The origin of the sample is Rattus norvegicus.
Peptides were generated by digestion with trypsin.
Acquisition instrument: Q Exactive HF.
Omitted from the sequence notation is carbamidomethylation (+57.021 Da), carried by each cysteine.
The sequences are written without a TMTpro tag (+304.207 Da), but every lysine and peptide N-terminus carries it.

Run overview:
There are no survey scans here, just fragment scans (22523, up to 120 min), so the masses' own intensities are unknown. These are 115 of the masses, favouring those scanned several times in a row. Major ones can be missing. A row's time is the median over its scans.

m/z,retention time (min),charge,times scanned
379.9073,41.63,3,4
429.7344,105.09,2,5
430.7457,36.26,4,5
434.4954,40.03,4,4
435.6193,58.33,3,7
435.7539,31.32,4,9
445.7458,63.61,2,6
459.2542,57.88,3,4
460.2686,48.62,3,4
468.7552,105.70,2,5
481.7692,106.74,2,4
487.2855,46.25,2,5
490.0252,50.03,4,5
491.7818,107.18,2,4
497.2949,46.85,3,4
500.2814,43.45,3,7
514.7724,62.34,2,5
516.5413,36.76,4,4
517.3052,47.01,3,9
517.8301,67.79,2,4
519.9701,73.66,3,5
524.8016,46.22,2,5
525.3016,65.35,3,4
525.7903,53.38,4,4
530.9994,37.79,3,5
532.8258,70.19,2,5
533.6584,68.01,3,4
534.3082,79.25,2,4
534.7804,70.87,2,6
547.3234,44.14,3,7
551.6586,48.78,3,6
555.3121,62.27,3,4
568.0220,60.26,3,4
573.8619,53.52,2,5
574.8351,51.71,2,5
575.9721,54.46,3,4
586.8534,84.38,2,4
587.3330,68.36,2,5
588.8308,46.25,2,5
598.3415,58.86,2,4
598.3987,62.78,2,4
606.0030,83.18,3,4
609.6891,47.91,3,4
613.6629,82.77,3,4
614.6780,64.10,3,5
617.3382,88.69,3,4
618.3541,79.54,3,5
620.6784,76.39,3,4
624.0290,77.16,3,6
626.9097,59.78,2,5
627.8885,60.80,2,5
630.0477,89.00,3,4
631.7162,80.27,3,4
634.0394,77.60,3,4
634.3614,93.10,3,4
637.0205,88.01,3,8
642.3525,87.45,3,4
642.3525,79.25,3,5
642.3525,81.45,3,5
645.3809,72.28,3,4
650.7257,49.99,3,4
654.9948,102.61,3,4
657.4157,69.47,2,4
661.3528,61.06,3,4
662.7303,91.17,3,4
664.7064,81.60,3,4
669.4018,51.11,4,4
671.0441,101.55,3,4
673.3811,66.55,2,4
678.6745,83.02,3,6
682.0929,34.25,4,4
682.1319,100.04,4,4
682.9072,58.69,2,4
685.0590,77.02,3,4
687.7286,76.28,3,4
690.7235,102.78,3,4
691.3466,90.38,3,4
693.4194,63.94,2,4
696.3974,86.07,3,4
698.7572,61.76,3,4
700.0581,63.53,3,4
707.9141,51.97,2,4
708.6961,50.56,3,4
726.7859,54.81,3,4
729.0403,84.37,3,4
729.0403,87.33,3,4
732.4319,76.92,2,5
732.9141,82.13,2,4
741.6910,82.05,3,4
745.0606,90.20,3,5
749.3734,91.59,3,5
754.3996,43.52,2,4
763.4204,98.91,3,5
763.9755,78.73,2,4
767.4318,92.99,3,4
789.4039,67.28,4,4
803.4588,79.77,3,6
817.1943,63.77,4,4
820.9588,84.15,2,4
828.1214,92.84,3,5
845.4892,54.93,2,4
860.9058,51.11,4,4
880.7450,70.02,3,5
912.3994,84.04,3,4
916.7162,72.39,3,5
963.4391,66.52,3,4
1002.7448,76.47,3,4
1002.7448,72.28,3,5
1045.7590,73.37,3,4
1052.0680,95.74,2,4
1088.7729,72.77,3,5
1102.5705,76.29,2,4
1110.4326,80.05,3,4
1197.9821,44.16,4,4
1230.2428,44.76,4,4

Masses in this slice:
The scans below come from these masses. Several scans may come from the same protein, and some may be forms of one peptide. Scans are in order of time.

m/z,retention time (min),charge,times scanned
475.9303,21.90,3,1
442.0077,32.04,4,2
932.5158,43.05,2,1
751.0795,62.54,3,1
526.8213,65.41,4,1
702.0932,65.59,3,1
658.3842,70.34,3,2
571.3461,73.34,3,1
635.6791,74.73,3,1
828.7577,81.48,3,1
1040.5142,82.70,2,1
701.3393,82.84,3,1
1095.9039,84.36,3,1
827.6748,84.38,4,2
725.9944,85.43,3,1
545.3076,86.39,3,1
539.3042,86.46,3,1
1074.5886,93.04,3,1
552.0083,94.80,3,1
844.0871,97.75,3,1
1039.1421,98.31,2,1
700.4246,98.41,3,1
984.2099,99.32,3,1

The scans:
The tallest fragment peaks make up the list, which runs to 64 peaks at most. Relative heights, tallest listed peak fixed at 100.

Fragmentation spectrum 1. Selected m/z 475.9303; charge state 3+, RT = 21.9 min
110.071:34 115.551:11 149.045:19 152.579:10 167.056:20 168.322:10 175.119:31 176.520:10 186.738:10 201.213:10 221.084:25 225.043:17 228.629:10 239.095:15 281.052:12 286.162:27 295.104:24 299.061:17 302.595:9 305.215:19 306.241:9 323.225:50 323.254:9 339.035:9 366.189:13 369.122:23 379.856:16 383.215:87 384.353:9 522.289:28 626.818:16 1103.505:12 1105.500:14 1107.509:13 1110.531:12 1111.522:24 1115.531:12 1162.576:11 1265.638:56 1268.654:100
Call: no peptide assigned

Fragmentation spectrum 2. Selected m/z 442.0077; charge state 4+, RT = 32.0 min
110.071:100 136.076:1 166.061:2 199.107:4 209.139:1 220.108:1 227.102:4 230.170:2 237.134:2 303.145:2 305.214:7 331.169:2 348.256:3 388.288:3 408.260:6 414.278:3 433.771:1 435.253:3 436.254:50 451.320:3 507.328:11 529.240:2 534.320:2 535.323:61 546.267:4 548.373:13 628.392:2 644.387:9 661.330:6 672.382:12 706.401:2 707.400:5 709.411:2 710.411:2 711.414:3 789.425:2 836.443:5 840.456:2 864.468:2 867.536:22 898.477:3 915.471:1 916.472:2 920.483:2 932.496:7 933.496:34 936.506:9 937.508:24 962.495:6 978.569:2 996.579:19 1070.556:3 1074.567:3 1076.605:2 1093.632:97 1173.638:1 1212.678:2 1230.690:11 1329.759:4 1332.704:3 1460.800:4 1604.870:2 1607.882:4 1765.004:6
Call: MVHPEYRPK (confident)
Source protein: Casein kinase II subunit beta (Csnk2b, P67874)
Fragment matches: 110.07 = imm H | 136.08 = imm Y | 199.11 = internal-PE-CO | 209.14 = internal-VH-CO | 227.10 = internal-PE | 237.13 = internal-VH | 305.21 = intact tag | 408.26 = a1 | 436.25 = b1 | 451.32 = y1 | 507.33 = a2 | 535.32 = b2 | 546.27 = internal-PEYR | 548.37 = y2 | 644.39 = a3 | 672.38 = b3 | 867.54 = y4 | 898.48 = b5 | 978.57 = y5-H2O | 996.58 = y5 | 1076.61 = y6-NH3 | 1093.63 = y6 | 1212.68 = y7-H2O | 1230.69 = y7 | 1329.76 = y8 | 1765.00 = prec

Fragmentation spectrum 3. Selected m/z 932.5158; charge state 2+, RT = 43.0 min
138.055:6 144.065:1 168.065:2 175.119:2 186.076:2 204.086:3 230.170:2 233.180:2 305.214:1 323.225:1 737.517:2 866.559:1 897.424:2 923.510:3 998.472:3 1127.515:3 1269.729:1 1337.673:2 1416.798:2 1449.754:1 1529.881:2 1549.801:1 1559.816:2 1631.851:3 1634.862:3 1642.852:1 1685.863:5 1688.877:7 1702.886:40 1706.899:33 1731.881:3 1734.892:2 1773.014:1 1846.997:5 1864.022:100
Call: KETGASSFLCR (fairly confident)
Source protein: Tripeptidyl-peptidase 2 (Tpp2, Q64560)
Fragment matches: 175.12 = y1 | 305.21 = intact tag | 737.52 = b1 | 866.56 = b2 | 897.42 = y8 | 923.51 = prec-H2O 2+ | 998.47 = y9 | 1127.52 = y10 | 1269.73 = b7 | 1416.80 = b8 | 1529.88 = b9 | 1864.02 = prec

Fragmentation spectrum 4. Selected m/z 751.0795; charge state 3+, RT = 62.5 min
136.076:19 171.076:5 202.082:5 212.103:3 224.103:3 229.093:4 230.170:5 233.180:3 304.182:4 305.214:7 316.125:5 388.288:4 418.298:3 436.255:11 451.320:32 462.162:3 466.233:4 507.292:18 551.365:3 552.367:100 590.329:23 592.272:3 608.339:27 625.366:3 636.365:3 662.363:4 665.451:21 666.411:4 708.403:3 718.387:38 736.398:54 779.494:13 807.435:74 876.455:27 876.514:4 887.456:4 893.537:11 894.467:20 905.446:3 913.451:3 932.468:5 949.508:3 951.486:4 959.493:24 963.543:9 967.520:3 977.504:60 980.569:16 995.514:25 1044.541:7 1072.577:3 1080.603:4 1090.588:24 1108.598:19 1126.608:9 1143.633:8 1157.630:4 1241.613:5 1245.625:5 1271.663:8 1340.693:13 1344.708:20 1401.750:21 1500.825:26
Call: MATQASTLYSNNITK (confident)
Source protein: proton-translocating NAD(P)(+) transhydrogenase (Nnt, A0A8I6A0P0)
Fragment matches: 136.08 = imm Y | 202.08 = internal-SN | 229.09 = internal-NN | 305.21 = intact tag | 316.13 = internal-SNN | 436.26 = b1 | 451.32 = y1 | 507.29 = b2 | 552.37 = y2 | 590.33 = b3-H2O | 608.34 = b3 | 665.45 = y3 | 708.40 = a4 | 718.39 = b4-H2O | 736.40 = b4 | 779.49 = y4 | 807.44 = b5 | 876.46 = b6-H2O | 876.51 = y5-NH3 | 893.54 = y5 | 894.47 = b6 | 963.54 = y6-NH3 | 967.52 = a7 | 977.50 = b7-H2O | 980.57 = y6 | 995.51 = b7 | 1080.60 = a8 | 1090.59 = b8-H2O | 1108.60 = b8 | 1126.61 = y7-NH3 | 1143.63 = y7 | 1271.66 = b9 | 1340.69 = b10-H2O

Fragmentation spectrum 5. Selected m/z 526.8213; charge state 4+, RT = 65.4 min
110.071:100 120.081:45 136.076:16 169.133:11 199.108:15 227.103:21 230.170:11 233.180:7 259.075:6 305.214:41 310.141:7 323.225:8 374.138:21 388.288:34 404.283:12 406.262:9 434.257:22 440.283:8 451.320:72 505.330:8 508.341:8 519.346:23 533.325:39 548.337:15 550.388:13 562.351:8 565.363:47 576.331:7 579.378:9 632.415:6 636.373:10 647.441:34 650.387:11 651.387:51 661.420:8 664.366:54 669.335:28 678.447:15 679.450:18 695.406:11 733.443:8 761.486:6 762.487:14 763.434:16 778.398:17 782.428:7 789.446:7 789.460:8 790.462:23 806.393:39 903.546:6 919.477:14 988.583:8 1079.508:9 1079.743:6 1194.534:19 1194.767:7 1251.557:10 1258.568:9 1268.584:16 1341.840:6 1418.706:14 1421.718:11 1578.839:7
Call: EVMVFDKPVK (confident)
Source protein: Polyamine oxidase (Paox, A0A8I6AEP5)
Fragment matches: 120.08 = imm F | 305.21 = intact tag | 406.26 = a1 | 434.26 = b1 | 451.32 = y1 | 505.33 = a2 | 533.33 = b2 | 550.39 = y2 | 636.37 = a3 | 647.44 = y3 | 664.37 = b3 | 695.41 = internal-FDK | 763.43 = b4 | 1079.74 = y4 | 1194.77 = y5 | 1341.84 = y6

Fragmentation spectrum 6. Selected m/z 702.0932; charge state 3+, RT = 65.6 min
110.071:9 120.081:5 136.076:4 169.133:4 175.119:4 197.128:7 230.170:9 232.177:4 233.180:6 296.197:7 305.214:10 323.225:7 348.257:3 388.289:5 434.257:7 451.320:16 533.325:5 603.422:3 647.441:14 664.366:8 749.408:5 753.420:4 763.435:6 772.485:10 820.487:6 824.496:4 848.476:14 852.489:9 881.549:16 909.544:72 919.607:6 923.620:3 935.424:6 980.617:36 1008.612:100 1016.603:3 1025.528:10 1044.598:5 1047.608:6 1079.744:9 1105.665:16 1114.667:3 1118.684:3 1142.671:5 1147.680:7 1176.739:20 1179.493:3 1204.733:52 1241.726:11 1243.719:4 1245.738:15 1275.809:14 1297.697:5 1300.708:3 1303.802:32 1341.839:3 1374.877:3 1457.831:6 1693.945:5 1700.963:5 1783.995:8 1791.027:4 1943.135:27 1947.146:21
The same neutral mass as scan 5, at another charge and at about the same time. The peaks in common include scan 5's b1, b2, b3, b4, y1, y3, y4 and y6.
Call: EVMVFDKPVK (fairly confident)
Source protein: Polyamine oxidase (Paox, A0A8I6AEP5)
Fragment matches: 120.08 = imm F | 305.21 = intact tag | 434.26 = b1 | 451.32 = y1 | 533.33 = b2 | 647.44 = y3 | 664.37 = b3 | 763.44 = b4 | 1025.53 = b6 | 1079.74 = y4 | 1341.84 = y6 | 1457.83 = b7

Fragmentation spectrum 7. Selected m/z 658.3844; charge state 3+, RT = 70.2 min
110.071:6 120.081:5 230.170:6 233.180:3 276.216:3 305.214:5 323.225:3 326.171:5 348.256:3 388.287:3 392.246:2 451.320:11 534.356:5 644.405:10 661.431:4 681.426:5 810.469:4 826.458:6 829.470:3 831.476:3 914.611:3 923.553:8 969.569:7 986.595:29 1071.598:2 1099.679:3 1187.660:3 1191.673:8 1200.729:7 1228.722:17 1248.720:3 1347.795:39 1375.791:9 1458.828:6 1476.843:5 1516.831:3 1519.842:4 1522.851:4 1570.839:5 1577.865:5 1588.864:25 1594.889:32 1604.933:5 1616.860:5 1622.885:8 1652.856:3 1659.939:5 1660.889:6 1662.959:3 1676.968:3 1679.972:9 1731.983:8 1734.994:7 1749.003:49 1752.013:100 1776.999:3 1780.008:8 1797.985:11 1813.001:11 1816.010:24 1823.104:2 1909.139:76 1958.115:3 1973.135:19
Call: SLRPLDIEFM[+15.9949]K (leaning); SLRPLDLEFM[+15.9949]K (doubtful)
Source protein: Neuronal-specific septin-3 (Septin3, Q9WU34) (or a close relative)
Fragment matches under the best match: 120.08 = imm F | 305.21 = intact tag | 392.25 = b1 | 451.32 = y1 | 534.36 = y2-CH4SO | 644.41 = b3-NH3 | 661.43 = b3 | 681.43 = y3-CH4SO | 810.47 = y4-CH4SO | 923.55 = y5-CH4SO | 969.57 = b6-NH3 | 986.60 = b6 | 1099.68 = b7 | 1200.73 = a8 | 1228.72 = b8 | 1248.72 = y8-CH4SO | 1347.80 = a9 | 1375.79 = b9 | 1458.83 = b10-CH4SO | 1973.14 = prec

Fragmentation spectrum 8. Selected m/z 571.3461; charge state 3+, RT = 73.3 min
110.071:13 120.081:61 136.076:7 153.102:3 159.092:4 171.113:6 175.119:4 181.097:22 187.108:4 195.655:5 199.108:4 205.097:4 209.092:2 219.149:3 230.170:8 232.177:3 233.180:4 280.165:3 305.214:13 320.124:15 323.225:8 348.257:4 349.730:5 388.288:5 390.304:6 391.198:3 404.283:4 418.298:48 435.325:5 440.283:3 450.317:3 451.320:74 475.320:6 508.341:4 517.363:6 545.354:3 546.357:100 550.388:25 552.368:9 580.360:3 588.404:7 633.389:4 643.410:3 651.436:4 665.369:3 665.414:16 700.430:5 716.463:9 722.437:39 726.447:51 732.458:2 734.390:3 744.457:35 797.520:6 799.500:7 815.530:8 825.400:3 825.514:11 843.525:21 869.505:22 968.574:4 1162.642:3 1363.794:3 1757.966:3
Call: IQPTVFGDVK (confident)
Source protein: Aldehyde dehydrogenase, mitochondrial (Aldh2, P11884)
Fragment matches: 120.08 = imm F | 171.11 = internal-PT-CO | 181.10 = internal-PT-H2O | 199.11 = internal-PT | 205.10 = internal-FG | 305.21 = intact tag | 320.12 = internal-FGD | 390.30 = a1 | 418.30 = b1 | 451.32 = y1 | 546.36 = b2 | 550.39 = y2 | 643.41 = b3 | 665.41 = y3 | 716.46 = a4 | 722.44 = y4 | 726.45 = b4-H2O | 744.46 = b4 | 815.53 = a5 | 825.51 = b5-H2O | 843.53 = b5 | 869.51 = y5 | 968.57 = y6 | 1162.64 = b8

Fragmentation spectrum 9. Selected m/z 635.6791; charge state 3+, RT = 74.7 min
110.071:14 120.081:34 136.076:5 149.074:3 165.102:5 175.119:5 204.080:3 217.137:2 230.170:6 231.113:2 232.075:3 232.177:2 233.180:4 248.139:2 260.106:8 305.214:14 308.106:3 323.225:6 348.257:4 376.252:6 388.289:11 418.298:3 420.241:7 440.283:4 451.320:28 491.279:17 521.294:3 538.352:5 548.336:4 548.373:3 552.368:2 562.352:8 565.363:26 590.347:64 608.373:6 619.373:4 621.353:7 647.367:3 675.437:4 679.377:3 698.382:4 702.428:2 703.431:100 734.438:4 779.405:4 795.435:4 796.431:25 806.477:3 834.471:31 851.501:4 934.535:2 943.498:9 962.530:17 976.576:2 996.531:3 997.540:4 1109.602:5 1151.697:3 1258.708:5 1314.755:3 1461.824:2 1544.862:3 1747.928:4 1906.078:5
Call: DAVLMQFCANK (confident)
Source protein: Copine-8 (Cpne8, B5DEX3)
Fragment matches: 120.08 = imm F | 204.08 = internal-CA-CO | 232.08 = internal-CA | 260.11 = internal-MQ | 305.21 = intact tag | 308.11 = internal-FC | 420.24 = b1 | 451.32 = y1 | 491.28 = b2 | 548.34 = y2-NH3 | 562.35 = a3 | 565.36 = y2 | 590.35 = b3 | 619.37 = y3-NH3 | 675.44 = a4 | 703.43 = b4 | 779.41 = y4-NH3 | 796.43 = y4 | 806.48 = a5 | 834.47 = b5 | 934.54 = a6 | 943.50 = y5 | 962.53 = b6 | 1109.60 = b7

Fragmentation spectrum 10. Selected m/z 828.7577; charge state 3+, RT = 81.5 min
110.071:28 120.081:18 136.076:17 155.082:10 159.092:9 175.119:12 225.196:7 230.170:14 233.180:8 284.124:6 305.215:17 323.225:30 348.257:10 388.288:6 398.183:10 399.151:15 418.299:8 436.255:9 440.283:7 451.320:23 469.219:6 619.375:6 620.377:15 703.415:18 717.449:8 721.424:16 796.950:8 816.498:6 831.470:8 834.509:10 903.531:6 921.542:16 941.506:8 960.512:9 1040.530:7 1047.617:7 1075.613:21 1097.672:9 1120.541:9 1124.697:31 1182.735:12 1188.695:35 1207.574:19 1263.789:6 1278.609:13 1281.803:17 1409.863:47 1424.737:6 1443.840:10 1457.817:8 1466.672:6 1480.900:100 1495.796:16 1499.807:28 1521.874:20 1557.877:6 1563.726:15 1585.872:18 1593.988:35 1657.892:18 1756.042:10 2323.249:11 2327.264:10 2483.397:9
Call: MIATISPGMASCENTLNTLR (confident)
Source protein: Kinesin-like protein KIF2A (Kif2a, Q9WV63)
Fragment matches: 175.12 = y1 | 305.22 = intact tag | 436.26 = b1 | 620.38 = b3 | 703.42 = b4-H2O | 721.42 = b4 | 816.50 = b5-H2O | 831.47 = y7 | 834.51 = b5 | 903.53 = b6-H2O | 921.54 = b6 | 960.51 = y8 | 1047.62 = a8 | 1075.61 = b8 | 1120.54 = y9 | 1207.57 = y10 | 1278.61 = y11 | 1466.67 = y13 | 1563.73 = y14

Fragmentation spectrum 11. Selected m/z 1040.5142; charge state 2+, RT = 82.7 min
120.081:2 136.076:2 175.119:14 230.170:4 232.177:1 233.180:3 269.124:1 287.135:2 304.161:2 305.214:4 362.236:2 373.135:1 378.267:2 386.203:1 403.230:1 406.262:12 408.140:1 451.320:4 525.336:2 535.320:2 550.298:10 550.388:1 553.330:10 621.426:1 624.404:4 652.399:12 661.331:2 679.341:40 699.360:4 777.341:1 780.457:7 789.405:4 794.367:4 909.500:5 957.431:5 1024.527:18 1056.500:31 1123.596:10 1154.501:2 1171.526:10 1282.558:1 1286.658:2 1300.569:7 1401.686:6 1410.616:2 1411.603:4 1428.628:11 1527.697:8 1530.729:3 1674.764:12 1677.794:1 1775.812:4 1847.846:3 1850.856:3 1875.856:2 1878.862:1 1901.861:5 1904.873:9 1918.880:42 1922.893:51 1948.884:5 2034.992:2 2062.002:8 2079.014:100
Call: TFVQEDVYDEFVER (confident)
Source protein: Aldehyde dehydrogenase, mitochondrial (Aldh2, P11884)
Fragment matches: 120.08 = imm F | 136.08 = imm Y | 175.12 = y1 | 287.14 = y2-NH3 | 304.16 = y2 | 305.21 = intact tag | 373.14 = internal-QED | 378.27 = a1 | 386.20 = y3-NH3 | 403.23 = y3 | 406.26 = b1 | 408.14 = internal-YDE | 525.34 = a2 | 535.32 = b2-H2O | 550.30 = y4 | 553.33 = b2 | 624.40 = a3 | 652.40 = b3 | 661.33 = y5-H2O | 679.34 = y5 | 777.34 = y6-NH3 | 780.46 = b4 | 794.37 = y6 | 909.50 = b5 | 957.43 = y7 | 1024.53 = b6 | 1056.50 = y8 | 1123.60 = b7 | 1154.50 = y9-NH3 | 1171.53 = y9 | 1282.56 = y10-H2O | 1286.66 = b8 | 1300.57 = y10 | 1401.69 = b9 | 1410.62 = y11-H2O | 1411.60 = y11-NH3 | 1428.63 = y11 | 1527.70 = y12 | 1530.73 = b10 | 1674.76 = y13 | 1677.79 = b11

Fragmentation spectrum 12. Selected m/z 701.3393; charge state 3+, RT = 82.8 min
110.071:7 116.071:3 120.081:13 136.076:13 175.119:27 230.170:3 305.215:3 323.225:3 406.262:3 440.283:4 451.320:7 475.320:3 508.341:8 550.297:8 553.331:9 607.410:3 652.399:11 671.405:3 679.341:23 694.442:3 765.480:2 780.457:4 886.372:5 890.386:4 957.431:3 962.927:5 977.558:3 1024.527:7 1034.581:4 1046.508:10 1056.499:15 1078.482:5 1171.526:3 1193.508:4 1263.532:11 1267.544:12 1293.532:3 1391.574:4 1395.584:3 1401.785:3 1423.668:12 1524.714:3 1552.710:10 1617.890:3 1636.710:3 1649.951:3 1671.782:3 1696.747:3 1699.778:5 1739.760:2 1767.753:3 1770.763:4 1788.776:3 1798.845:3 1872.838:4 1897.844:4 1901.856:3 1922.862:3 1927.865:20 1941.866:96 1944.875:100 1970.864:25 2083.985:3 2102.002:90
Against scan 11, this peptide measures about 21.98 Da heavier. Recurring here: scan 11's b2, b3, b4, y1, y4, y5, y7 and y8. Moved by the same mass: that scan's b6 to 1046.51, b9 to 1423.67, b10 to 1552.71, b11 to 1699.78, y9 to 1193.51.
Call: TFVQEDVYDEFVER and a sodium ion in place of a proton (+21.982 Da), position not fixed by the fragments (fairly confident)
Source protein: Aldehyde dehydrogenase, mitochondrial (Aldh2, P11884)
Fragment matches: 120.08 = imm F | 136.08 = imm Y | 175.12 = y1 | 305.22 = intact tag | 406.26 = b1 | 550.30 = y4 | 553.33 = b2 | 652.40 = b3 | 679.34 = y5 | 780.46 = b4 | 957.43 = y7 | 1046.51 = b6 | 1056.50 = y8 | 1193.51 = y9 | 1423.67 = b9 | 1524.71 = a10 | 1552.71 = b10 | 1671.78 = a11 | 1696.75 = y13 | 1699.78 = b11 | 1798.85 = b12 | 2102.00 = prec

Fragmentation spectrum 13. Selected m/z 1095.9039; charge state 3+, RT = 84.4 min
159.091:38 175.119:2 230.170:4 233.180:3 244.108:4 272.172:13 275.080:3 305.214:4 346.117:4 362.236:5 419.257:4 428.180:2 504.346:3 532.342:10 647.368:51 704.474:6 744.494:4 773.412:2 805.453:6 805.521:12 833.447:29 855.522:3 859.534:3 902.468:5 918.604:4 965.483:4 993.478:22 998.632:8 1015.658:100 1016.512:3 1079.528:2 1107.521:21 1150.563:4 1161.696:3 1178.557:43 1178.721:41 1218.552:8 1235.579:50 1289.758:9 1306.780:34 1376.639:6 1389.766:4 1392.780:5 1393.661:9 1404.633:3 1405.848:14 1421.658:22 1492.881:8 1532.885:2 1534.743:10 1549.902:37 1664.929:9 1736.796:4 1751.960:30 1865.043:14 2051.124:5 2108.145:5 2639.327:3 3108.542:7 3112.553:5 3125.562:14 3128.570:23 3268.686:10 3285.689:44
Call: GGLDWCNAGWLSDGSVQYPITKPR (confident)
Source protein: Hyaluronan and proteoglycan link protein 1 (Hapln1, P03994)
Fragment matches: 159.09 = imm W | 175.12 = y1 | 244.11 = internal-GW | 272.17 = y2 | 275.08 = internal-CN | 305.21 = intact tag | 346.12 = internal-CNA | 362.24 = b1 | 419.26 = b2 | 504.35 = a3 | 532.34 = b3 | 647.37 = b4 | 704.47 = y3 | 744.49 = internal-PITK | 805.45 = a5 | 805.52 = y4 | 833.45 = b5 | 918.60 = y5 | 965.48 = a6 | 993.48 = b6 | 998.63 = y6-NH3 | 1015.66 = y6 | 1079.53 = a7 | 1107.52 = b7 | 1150.56 = a8 | 1161.70 = y7-NH3 | 1178.56 = b8 | 1178.72 = y7 | 1218.55 = b9-NH3 | 1235.58 = b9 | 1289.76 = y8-NH3 | 1306.78 = y8 | 1393.66 = a10 | 1404.63 = b10-NH3 | 1405.85 = y9 | 1421.66 = b10 | 1492.88 = y10 | 1532.89 = y11-NH3 | 1534.74 = b11 | 1549.90 = y11 | 1664.93 = y12 | 1736.80 = b13 | 1751.96 = y13 | 1865.04 = y14 | 2051.12 = y15 | 2108.15 = y16 | 2639.33 = y20 | 3285.69 = prec

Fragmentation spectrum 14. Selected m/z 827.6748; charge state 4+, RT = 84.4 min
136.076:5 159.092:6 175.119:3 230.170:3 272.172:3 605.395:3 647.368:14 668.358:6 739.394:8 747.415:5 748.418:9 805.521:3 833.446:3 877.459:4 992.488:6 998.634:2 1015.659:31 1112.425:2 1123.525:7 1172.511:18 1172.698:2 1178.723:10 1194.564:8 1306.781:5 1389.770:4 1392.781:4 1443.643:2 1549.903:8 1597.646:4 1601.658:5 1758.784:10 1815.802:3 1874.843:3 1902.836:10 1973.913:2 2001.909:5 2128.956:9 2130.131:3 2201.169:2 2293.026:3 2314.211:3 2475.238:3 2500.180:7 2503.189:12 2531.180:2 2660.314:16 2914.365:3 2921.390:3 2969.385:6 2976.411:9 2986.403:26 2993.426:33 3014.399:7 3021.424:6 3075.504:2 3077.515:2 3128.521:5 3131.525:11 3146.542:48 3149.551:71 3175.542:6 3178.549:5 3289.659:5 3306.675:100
Compared with scan 13, this peptide measures about 21.98 Da heavier. Shared peaks include scan 13's b5, y1, y2, y4, y6, y7, y8 and y11. Shifted by that mass: scan 13's b13 to 1758.78, y16 to 2130.13.
Call: GGLDWCNAGWLSDGSVQYPITKPR with a sodium ion in place of a proton (+21.982 Da); the site is not settled (fairly confident)
Source protein: Hyaluronan and proteoglycan link protein 1 (Hapln1, P03994)
Fragment matches: 136.08 = imm Y | 159.09 = imm W | 175.12 = y1 | 272.17 = y2 | 647.37 = b4 | 805.52 = y4 | 833.45 = b5 | 998.63 = y6-NH3 | 1015.66 = y6 | 1178.72 = y7 | 1306.78 = y8 | 1549.90 = y11 | 1758.78 = b13 | 1815.80 = b14 | 1874.84 = a15 | 1902.84 = b15 | 1973.91 = a16 | 2001.91 = b16 | 2130.13 = y16 | 2201.17 = y17 | 2293.03 = b18 | 2475.24 = y19

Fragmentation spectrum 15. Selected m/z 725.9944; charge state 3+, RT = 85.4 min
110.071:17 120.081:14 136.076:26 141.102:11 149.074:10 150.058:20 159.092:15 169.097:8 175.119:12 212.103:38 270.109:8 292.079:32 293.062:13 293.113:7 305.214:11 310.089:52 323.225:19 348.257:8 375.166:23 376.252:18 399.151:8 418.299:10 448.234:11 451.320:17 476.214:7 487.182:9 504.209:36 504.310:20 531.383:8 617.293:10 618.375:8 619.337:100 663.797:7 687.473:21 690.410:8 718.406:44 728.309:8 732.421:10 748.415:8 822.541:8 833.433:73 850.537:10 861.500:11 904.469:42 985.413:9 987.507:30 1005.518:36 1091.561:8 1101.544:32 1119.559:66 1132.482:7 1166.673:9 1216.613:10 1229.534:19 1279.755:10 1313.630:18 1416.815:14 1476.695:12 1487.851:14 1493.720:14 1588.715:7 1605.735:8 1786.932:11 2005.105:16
Call: AQDVDATNPNYEIMCM (confident)
Source protein: Kinesin-like protein KIF2A (Kif2a, Q9WV63)
Fragment matches: 136.08 = imm Y | 150.06 = y1 | 212.10 = internal-NP | 292.08 = y2-H2O | 293.11 = internal-YE | 305.21 = intact tag | 310.09 = y2 | 348.26 = a1 | 375.17 = internal-PNY | 376.25 = b1 | 504.21 = internal-PNYE | 504.31 = b2 | 617.29 = internal-PNYEI | 619.34 = b3 | 690.41 = a4 | 718.41 = b4 | 833.43 = b5 | 904.47 = b6 | 987.51 = b7-H2O | 1005.52 = b7 | 1091.56 = a8 | 1101.54 = b8-H2O | 1119.56 = b8 | 1216.61 = b9 | 1313.63 = b10-NH3 | 1476.70 = b11-NH3 | 1493.72 = b11 | 1605.74 = b12-NH3

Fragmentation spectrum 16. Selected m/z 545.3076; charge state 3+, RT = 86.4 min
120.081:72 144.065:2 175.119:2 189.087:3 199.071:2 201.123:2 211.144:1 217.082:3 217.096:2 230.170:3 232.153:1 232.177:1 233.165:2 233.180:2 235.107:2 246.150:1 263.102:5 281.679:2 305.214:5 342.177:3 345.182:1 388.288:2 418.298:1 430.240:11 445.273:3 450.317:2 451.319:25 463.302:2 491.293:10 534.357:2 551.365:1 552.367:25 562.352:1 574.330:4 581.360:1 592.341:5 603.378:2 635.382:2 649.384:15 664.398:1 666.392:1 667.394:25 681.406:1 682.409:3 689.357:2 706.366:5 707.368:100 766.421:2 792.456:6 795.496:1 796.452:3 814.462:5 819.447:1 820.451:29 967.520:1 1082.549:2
Call: WTDLFDTK (confident)
Source protein: Tripeptidyl-peptidase 2 (Tpp2, Q64560)
Fragment matches: 120.08 = imm F | 189.09 = internal-TD-CO | 199.07 = internal-TD-H2O | 217.08 = internal-TD | 235.11 = internal-FD-CO | 263.10 = internal-FD | 305.21 = intact tag | 451.32 = y1 | 463.30 = a1 | 491.29 = b1 | 534.36 = y2-H2O | 552.37 = y2 | 574.33 = b2-H2O | 592.34 = b2 | 649.38 = y3-H2O | 667.39 = y3 | 689.36 = b3-H2O | 707.37 = b3 | 792.46 = a4 | 796.45 = y4-H2O | 814.46 = y4 | 820.45 = b4 | 967.52 = b5 | 1082.55 = b6

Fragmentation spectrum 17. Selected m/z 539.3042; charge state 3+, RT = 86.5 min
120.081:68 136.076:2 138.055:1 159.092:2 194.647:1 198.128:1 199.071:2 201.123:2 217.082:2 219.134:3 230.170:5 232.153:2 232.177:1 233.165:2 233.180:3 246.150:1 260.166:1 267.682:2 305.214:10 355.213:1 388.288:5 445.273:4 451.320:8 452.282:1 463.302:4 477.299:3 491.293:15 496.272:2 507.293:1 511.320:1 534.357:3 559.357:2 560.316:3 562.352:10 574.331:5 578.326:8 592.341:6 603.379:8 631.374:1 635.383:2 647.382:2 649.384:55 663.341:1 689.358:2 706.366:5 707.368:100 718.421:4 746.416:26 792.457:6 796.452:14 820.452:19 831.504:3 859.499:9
Relative to scan 16, this peptide measures about 18.01 Da lighter. Shared peaks include that scan's b1, b2, b3, b4 and y1. Shifted by that mass: that scan's y2 to 534.36, y3 to 649.38, y4 to 796.45.
Call: WTDLFDT[-18.0106]K (leaning); WTDLFD[-18.0106]TK (doubtful)
Source protein: Tripeptidyl-peptidase 2 (Tpp2, Q64560)
Fragment matches under the best match: 120.08 = imm F | 159.09 = imm W | 199.07 = internal-DT[-18.0106] | 217.08 = internal-TD | 267.68 = y2 2+ | 305.21 = intact tag | 451.32 = y1 | 463.30 = a1 | 491.29 = b1 | 534.36 = y2 | 574.33 = b2-H2O | 592.34 = b2 | 631.37 = y3-H2O | 649.38 = y3 | 689.36 = b3-H2O | 707.37 = b3 | 792.46 = a4 | 796.45 = y4 | 820.45 = b4

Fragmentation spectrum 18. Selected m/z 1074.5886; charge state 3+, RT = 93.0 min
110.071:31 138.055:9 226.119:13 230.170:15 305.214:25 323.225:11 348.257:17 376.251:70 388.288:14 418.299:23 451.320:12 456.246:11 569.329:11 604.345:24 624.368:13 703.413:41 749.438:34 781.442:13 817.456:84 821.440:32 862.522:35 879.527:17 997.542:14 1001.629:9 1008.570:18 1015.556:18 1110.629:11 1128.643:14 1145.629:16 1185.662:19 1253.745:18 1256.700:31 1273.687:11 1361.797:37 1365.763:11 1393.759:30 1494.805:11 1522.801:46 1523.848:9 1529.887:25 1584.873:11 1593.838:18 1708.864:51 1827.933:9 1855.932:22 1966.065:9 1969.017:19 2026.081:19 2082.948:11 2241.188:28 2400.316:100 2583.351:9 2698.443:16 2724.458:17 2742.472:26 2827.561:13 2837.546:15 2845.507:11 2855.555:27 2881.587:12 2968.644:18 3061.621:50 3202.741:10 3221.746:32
Call: APMVNPTLGAHEADFLKPSGTLISF (confident)
Source protein: proton-translocating NAD(P)(+) transhydrogenase (Nnt, A0A8I6A0P0)
Fragment matches: 110.07 = imm H | 305.21 = intact tag | 348.26 = a1 | 376.25 = b1 | 456.25 = internal-PSGTL | 569.33 = internal-PSGTLI | 604.35 = b3 | 703.41 = b4 | 817.46 = b5 | 821.44 = y8 | 997.54 = b7-H2O | 1015.56 = b7 | 1110.63 = b8-H2O | 1128.64 = b8 | 1145.63 = y19-H2O 2+ | 1185.66 = b9 | 1253.75 = y9 | 1256.70 = b10 | 1365.76 = a11 | 1393.76 = b11 | 1494.81 = a12 | 1522.80 = b12 | 1593.84 = b13 | 1708.86 = b14 | 1827.93 = a15 | 1855.93 = b15 | 1966.07 = y15 | 1969.02 = b16 | 3221.75 = prec

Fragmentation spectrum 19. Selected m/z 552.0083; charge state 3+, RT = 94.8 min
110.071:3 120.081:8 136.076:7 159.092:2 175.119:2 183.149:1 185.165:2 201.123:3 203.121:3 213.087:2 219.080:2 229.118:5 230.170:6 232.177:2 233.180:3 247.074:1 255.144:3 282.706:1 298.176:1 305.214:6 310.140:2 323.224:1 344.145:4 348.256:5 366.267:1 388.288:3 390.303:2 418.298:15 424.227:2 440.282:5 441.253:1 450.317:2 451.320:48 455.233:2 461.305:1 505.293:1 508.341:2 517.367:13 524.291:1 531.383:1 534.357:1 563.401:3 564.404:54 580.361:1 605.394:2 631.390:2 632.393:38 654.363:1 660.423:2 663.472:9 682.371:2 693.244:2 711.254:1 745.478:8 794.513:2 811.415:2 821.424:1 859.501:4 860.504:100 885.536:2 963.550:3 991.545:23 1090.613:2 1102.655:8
Call: LVDLDMVLK (confident)
Source protein: Aldehyde dehydrogenase, mitochondrial (Aldh2, P11884)
Fragment matches: 201.12 = internal-DL-CO | 219.08 = internal-DM-CO | 229.12 = internal-DL | 247.07 = internal-DM | 282.71 = y2 2+ | 305.21 = intact tag | 344.15 = internal-DLD | 390.30 = a1 | 418.30 = b1 | 451.32 = y1 | 517.37 = b2 | 564.40 = y2 | 632.39 = b3 | 663.47 = y3 | 745.48 = b4 | 794.51 = y4 | 860.50 = b5 | 963.55 = a6 | 991.55 = b6 | 1090.61 = b7

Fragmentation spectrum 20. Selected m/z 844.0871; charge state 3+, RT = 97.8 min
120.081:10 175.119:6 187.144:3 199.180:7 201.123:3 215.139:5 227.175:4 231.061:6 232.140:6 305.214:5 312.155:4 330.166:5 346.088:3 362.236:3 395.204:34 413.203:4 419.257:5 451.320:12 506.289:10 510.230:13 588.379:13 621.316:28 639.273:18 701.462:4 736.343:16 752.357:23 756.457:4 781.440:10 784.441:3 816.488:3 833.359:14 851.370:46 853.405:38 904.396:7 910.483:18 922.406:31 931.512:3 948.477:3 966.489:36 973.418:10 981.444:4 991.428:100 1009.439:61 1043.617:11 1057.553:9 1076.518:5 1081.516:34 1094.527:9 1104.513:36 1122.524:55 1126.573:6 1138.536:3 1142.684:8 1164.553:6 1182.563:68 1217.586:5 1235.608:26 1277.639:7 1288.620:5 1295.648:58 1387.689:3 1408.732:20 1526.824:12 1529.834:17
Call: GGSDN[+0.9840]DASLIITDLTLEDYGR (confident)
Source protein: Hyaluronan and proteoglycan link protein 1 (Hapln1, P03994)
Fragment matches: 175.12 = y1 | 187.14 = internal-IT-CO | 199.18 = internal-LI-CO | 201.12 = internal-SL | 215.14 = internal-IT | 227.18 = internal-LI | 231.06 = internal-DN[+0.9840] | 232.14 = y2 | 305.21 = intact tag | 312.16 = internal-ITD-H2O | 330.17 = internal-ITD | 346.09 = internal-DN[+0.9840]D | 362.24 = b1 | 395.20 = y3 | 419.26 = b2 | 506.29 = b3 | 510.23 = y4 | 621.32 = b4 | 639.27 = y5 | 736.34 = b5 | 752.36 = y6 | 833.36 = b6-H2O | 851.37 = b6 | 853.41 = y7 | 904.40 = b7-H2O | 922.41 = b7 | 948.48 = y8-H2O | 966.49 = y8 | 981.44 = a8 | 991.43 = b8-H2O | 1009.44 = b8 | 1081.52 = y9 | 1094.53 = a9 | 1104.51 = b9-H2O | 1122.52 = b9 | 1164.55 = y10-H2O | 1182.56 = y10 | 1217.59 = b10-H2O | 1235.61 = b10 | 1277.64 = y11-H2O | 1295.65 = y11 | 1408.73 = y12

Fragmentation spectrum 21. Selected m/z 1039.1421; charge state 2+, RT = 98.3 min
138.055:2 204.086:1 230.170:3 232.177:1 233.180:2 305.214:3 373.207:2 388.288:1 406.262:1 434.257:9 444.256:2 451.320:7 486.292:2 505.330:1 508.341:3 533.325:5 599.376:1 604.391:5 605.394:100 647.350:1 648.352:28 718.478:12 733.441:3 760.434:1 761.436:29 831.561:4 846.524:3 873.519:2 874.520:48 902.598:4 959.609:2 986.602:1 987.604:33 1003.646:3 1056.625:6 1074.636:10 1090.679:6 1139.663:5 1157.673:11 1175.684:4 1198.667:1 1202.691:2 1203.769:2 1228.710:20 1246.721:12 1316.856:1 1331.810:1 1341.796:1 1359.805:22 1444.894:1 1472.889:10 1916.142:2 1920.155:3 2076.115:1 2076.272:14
Call: EVDILISTALIPGK (confident)
Source protein: proton-translocating NAD(P)(+) transhydrogenase (Nnt, A0A8I6A0P0)
Fragment matches: 305.21 = intact tag | 373.21 = internal-ISTA | 406.26 = a1 | 434.26 = b1 | 451.32 = y1 | 505.33 = a2 | 508.34 = y2 | 533.33 = b2 | 605.39 = y3 | 648.35 = b3 | 718.48 = y4 | 733.44 = a4 | 761.44 = b4 | 831.56 = y5 | 846.52 = a5 | 874.52 = b5 | 902.60 = y6 | 959.61 = a6 | 987.60 = b6 | 1003.65 = y7 | 1056.63 = b7-H2O | 1074.64 = b7 | 1090.68 = y8 | 1157.67 = b8-H2O | 1175.68 = b8 | 1203.77 = y9 | 1228.71 = b9-H2O | 1246.72 = b9 | 1316.86 = y10 | 1331.81 = a10 | 1341.80 = b10-H2O | 1359.81 = b10 | 1444.89 = a11 | 1472.89 = b11

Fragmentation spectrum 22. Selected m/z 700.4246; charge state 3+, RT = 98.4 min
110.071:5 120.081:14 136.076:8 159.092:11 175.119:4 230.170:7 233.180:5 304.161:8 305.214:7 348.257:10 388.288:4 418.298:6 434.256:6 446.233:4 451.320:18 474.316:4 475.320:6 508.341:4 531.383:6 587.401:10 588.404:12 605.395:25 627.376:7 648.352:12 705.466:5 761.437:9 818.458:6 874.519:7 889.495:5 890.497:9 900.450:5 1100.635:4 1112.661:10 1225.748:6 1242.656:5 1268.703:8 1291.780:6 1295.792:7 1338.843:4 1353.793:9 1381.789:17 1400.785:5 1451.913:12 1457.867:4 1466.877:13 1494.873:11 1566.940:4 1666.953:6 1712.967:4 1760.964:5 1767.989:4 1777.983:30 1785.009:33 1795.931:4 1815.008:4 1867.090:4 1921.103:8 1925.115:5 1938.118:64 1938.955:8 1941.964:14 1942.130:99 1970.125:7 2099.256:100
Call: unassigned

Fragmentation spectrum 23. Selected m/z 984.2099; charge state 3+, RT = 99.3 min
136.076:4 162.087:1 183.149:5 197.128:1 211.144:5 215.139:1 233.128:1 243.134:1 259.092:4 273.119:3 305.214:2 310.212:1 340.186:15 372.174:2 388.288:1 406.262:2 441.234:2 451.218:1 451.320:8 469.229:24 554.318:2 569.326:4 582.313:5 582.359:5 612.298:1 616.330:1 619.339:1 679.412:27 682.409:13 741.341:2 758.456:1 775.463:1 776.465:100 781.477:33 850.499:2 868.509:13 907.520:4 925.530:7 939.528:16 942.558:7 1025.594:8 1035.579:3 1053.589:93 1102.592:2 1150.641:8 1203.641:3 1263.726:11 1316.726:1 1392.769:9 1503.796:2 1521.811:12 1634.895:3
Call: TYLVSGQPLEEIITYYPPMK (confident)
Source protein: Prostaglandin E synthase 2 (Ptges2, D4AE56)
Fragment matches: 136.08 = imm Y | 183.15 = internal-PL-CO | 197.13 = internal-IT-H2O | 211.14 = internal-PL | 215.14 = internal-IT | 243.13 = internal-LE | 259.09 = internal-EE | 273.12 = internal-SGQ | 305.21 = intact tag | 340.19 = internal-PLE | 372.17 = internal-LEE | 406.26 = b1 | 451.32 = y1 | 469.23 = internal-PLEE | 569.33 = b2 | 582.31 = internal-PLEEI | 582.36 = y2 | 679.41 = y3 | 682.41 = b3 | 758.46 = y4-H2O | 776.47 = y4 | 781.48 = b4 | 850.50 = b5-H2O | 868.51 = b5 | 907.52 = b6-H2O | 925.53 = b6 | 939.53 = y5 | 1025.59 = a7 | 1035.58 = b7-H2O | 1053.59 = b7 | 1102.59 = y6 | 1150.64 = b8 | 1203.64 = y7 | 1263.73 = b9 | 1316.73 = y8 | 1392.77 = b10 | 1503.80 = b11-H2O | 1521.81 = b11 | 1634.90 = b12

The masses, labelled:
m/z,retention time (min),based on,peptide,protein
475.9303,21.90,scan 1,unknown,-
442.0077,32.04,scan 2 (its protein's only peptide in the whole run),MVHPEYRPK,Csnk2b (rests on one peptide)
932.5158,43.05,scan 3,KETGASSFLCR,Tpp2
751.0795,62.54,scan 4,MATQASTLYSNNITK,Nnt
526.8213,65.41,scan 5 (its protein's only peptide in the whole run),EVMVFDKPVK,Paox (rests on one peptide)
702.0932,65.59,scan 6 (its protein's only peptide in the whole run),EVMVFDKPVK,Paox (rests on one peptide)
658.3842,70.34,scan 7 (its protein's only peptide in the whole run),SLRPLDIEFM[+15.9949]K (I or L uncertain),Septin3 (or a close relative) (rests on one peptide)
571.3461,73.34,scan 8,IQPTVFGDVK,Aldh2
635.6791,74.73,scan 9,DAVLMQFCANK,Cpne8
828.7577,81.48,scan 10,MIATISPGMASCENTLNTLR,Kif2a
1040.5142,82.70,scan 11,TFVQEDVYDEFVER,Aldh2
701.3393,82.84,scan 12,TFVQEDVYDEFVER with a sodium ion in place of a proton (+21.982 Da) (unlocalised),Aldh2
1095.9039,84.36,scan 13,GGLDWCNAGWLSDGSVQYPITKPR,Hapln1
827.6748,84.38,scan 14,"GGLDWCNAGWLSDGSVQYPITKPR plus a sodium ion in place of a proton (+21.982 Da), site not determined",Hapln1
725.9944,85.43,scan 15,AQDVDATNPNYEIMCM,Kif2a
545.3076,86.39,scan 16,WTDLFDTK,Tpp2
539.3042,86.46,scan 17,WTDLFDT[-18.0106]K (site uncertain),Tpp2
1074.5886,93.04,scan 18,APMVNPTLGAHEADFLKPSGTLISF,Nnt
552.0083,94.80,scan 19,LVDLDMVLK,Aldh2
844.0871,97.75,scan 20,GGSDN[+0.9840]DASLIITDLTLEDYGR,Hapln1
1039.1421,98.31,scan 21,EVDILISTALIPGK,Nnt
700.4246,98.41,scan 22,unknown,-
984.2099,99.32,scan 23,TYLVSGQPLEEIITYYPPMK,Ptges2

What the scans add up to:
- Scans 3, 16 and 17: 2 peptides of Tripeptidyl-peptidase 2 (Tpp2, Q64560). These scans cover residues 19-29 and 1173-1180 of its 1249 residues.
- Scans 4, 18 and 21: 3 peptides of proton-translocating NAD(P)(+) transhydrogenase (Nnt, A0A8I6A0P0). These scans cover residues 185-209, 365-378 and 435-449 of its 1141 residues.
- Scans 8, 11, 12 and 19: 3 peptides of Aldehyde dehydrogenase, mitochondrial (Aldh2, P11884). These scans cover residues 138-146, 327-340 and 400-409 of its 519 residues.
- Scans 10 and 15: 2 peptides of Kinesin-like protein KIF2A (Kif2a, Q9WV63). These scans cover residues 184-199 and 525-544 of its 705 residues.
- Scans 13, 14 and 20: 2 peptides of Hyaluronan and proteoglycan link protein 1 (Hapln1, P03994). These scans cover residues 116-136 and 200-223 of its 354 residues.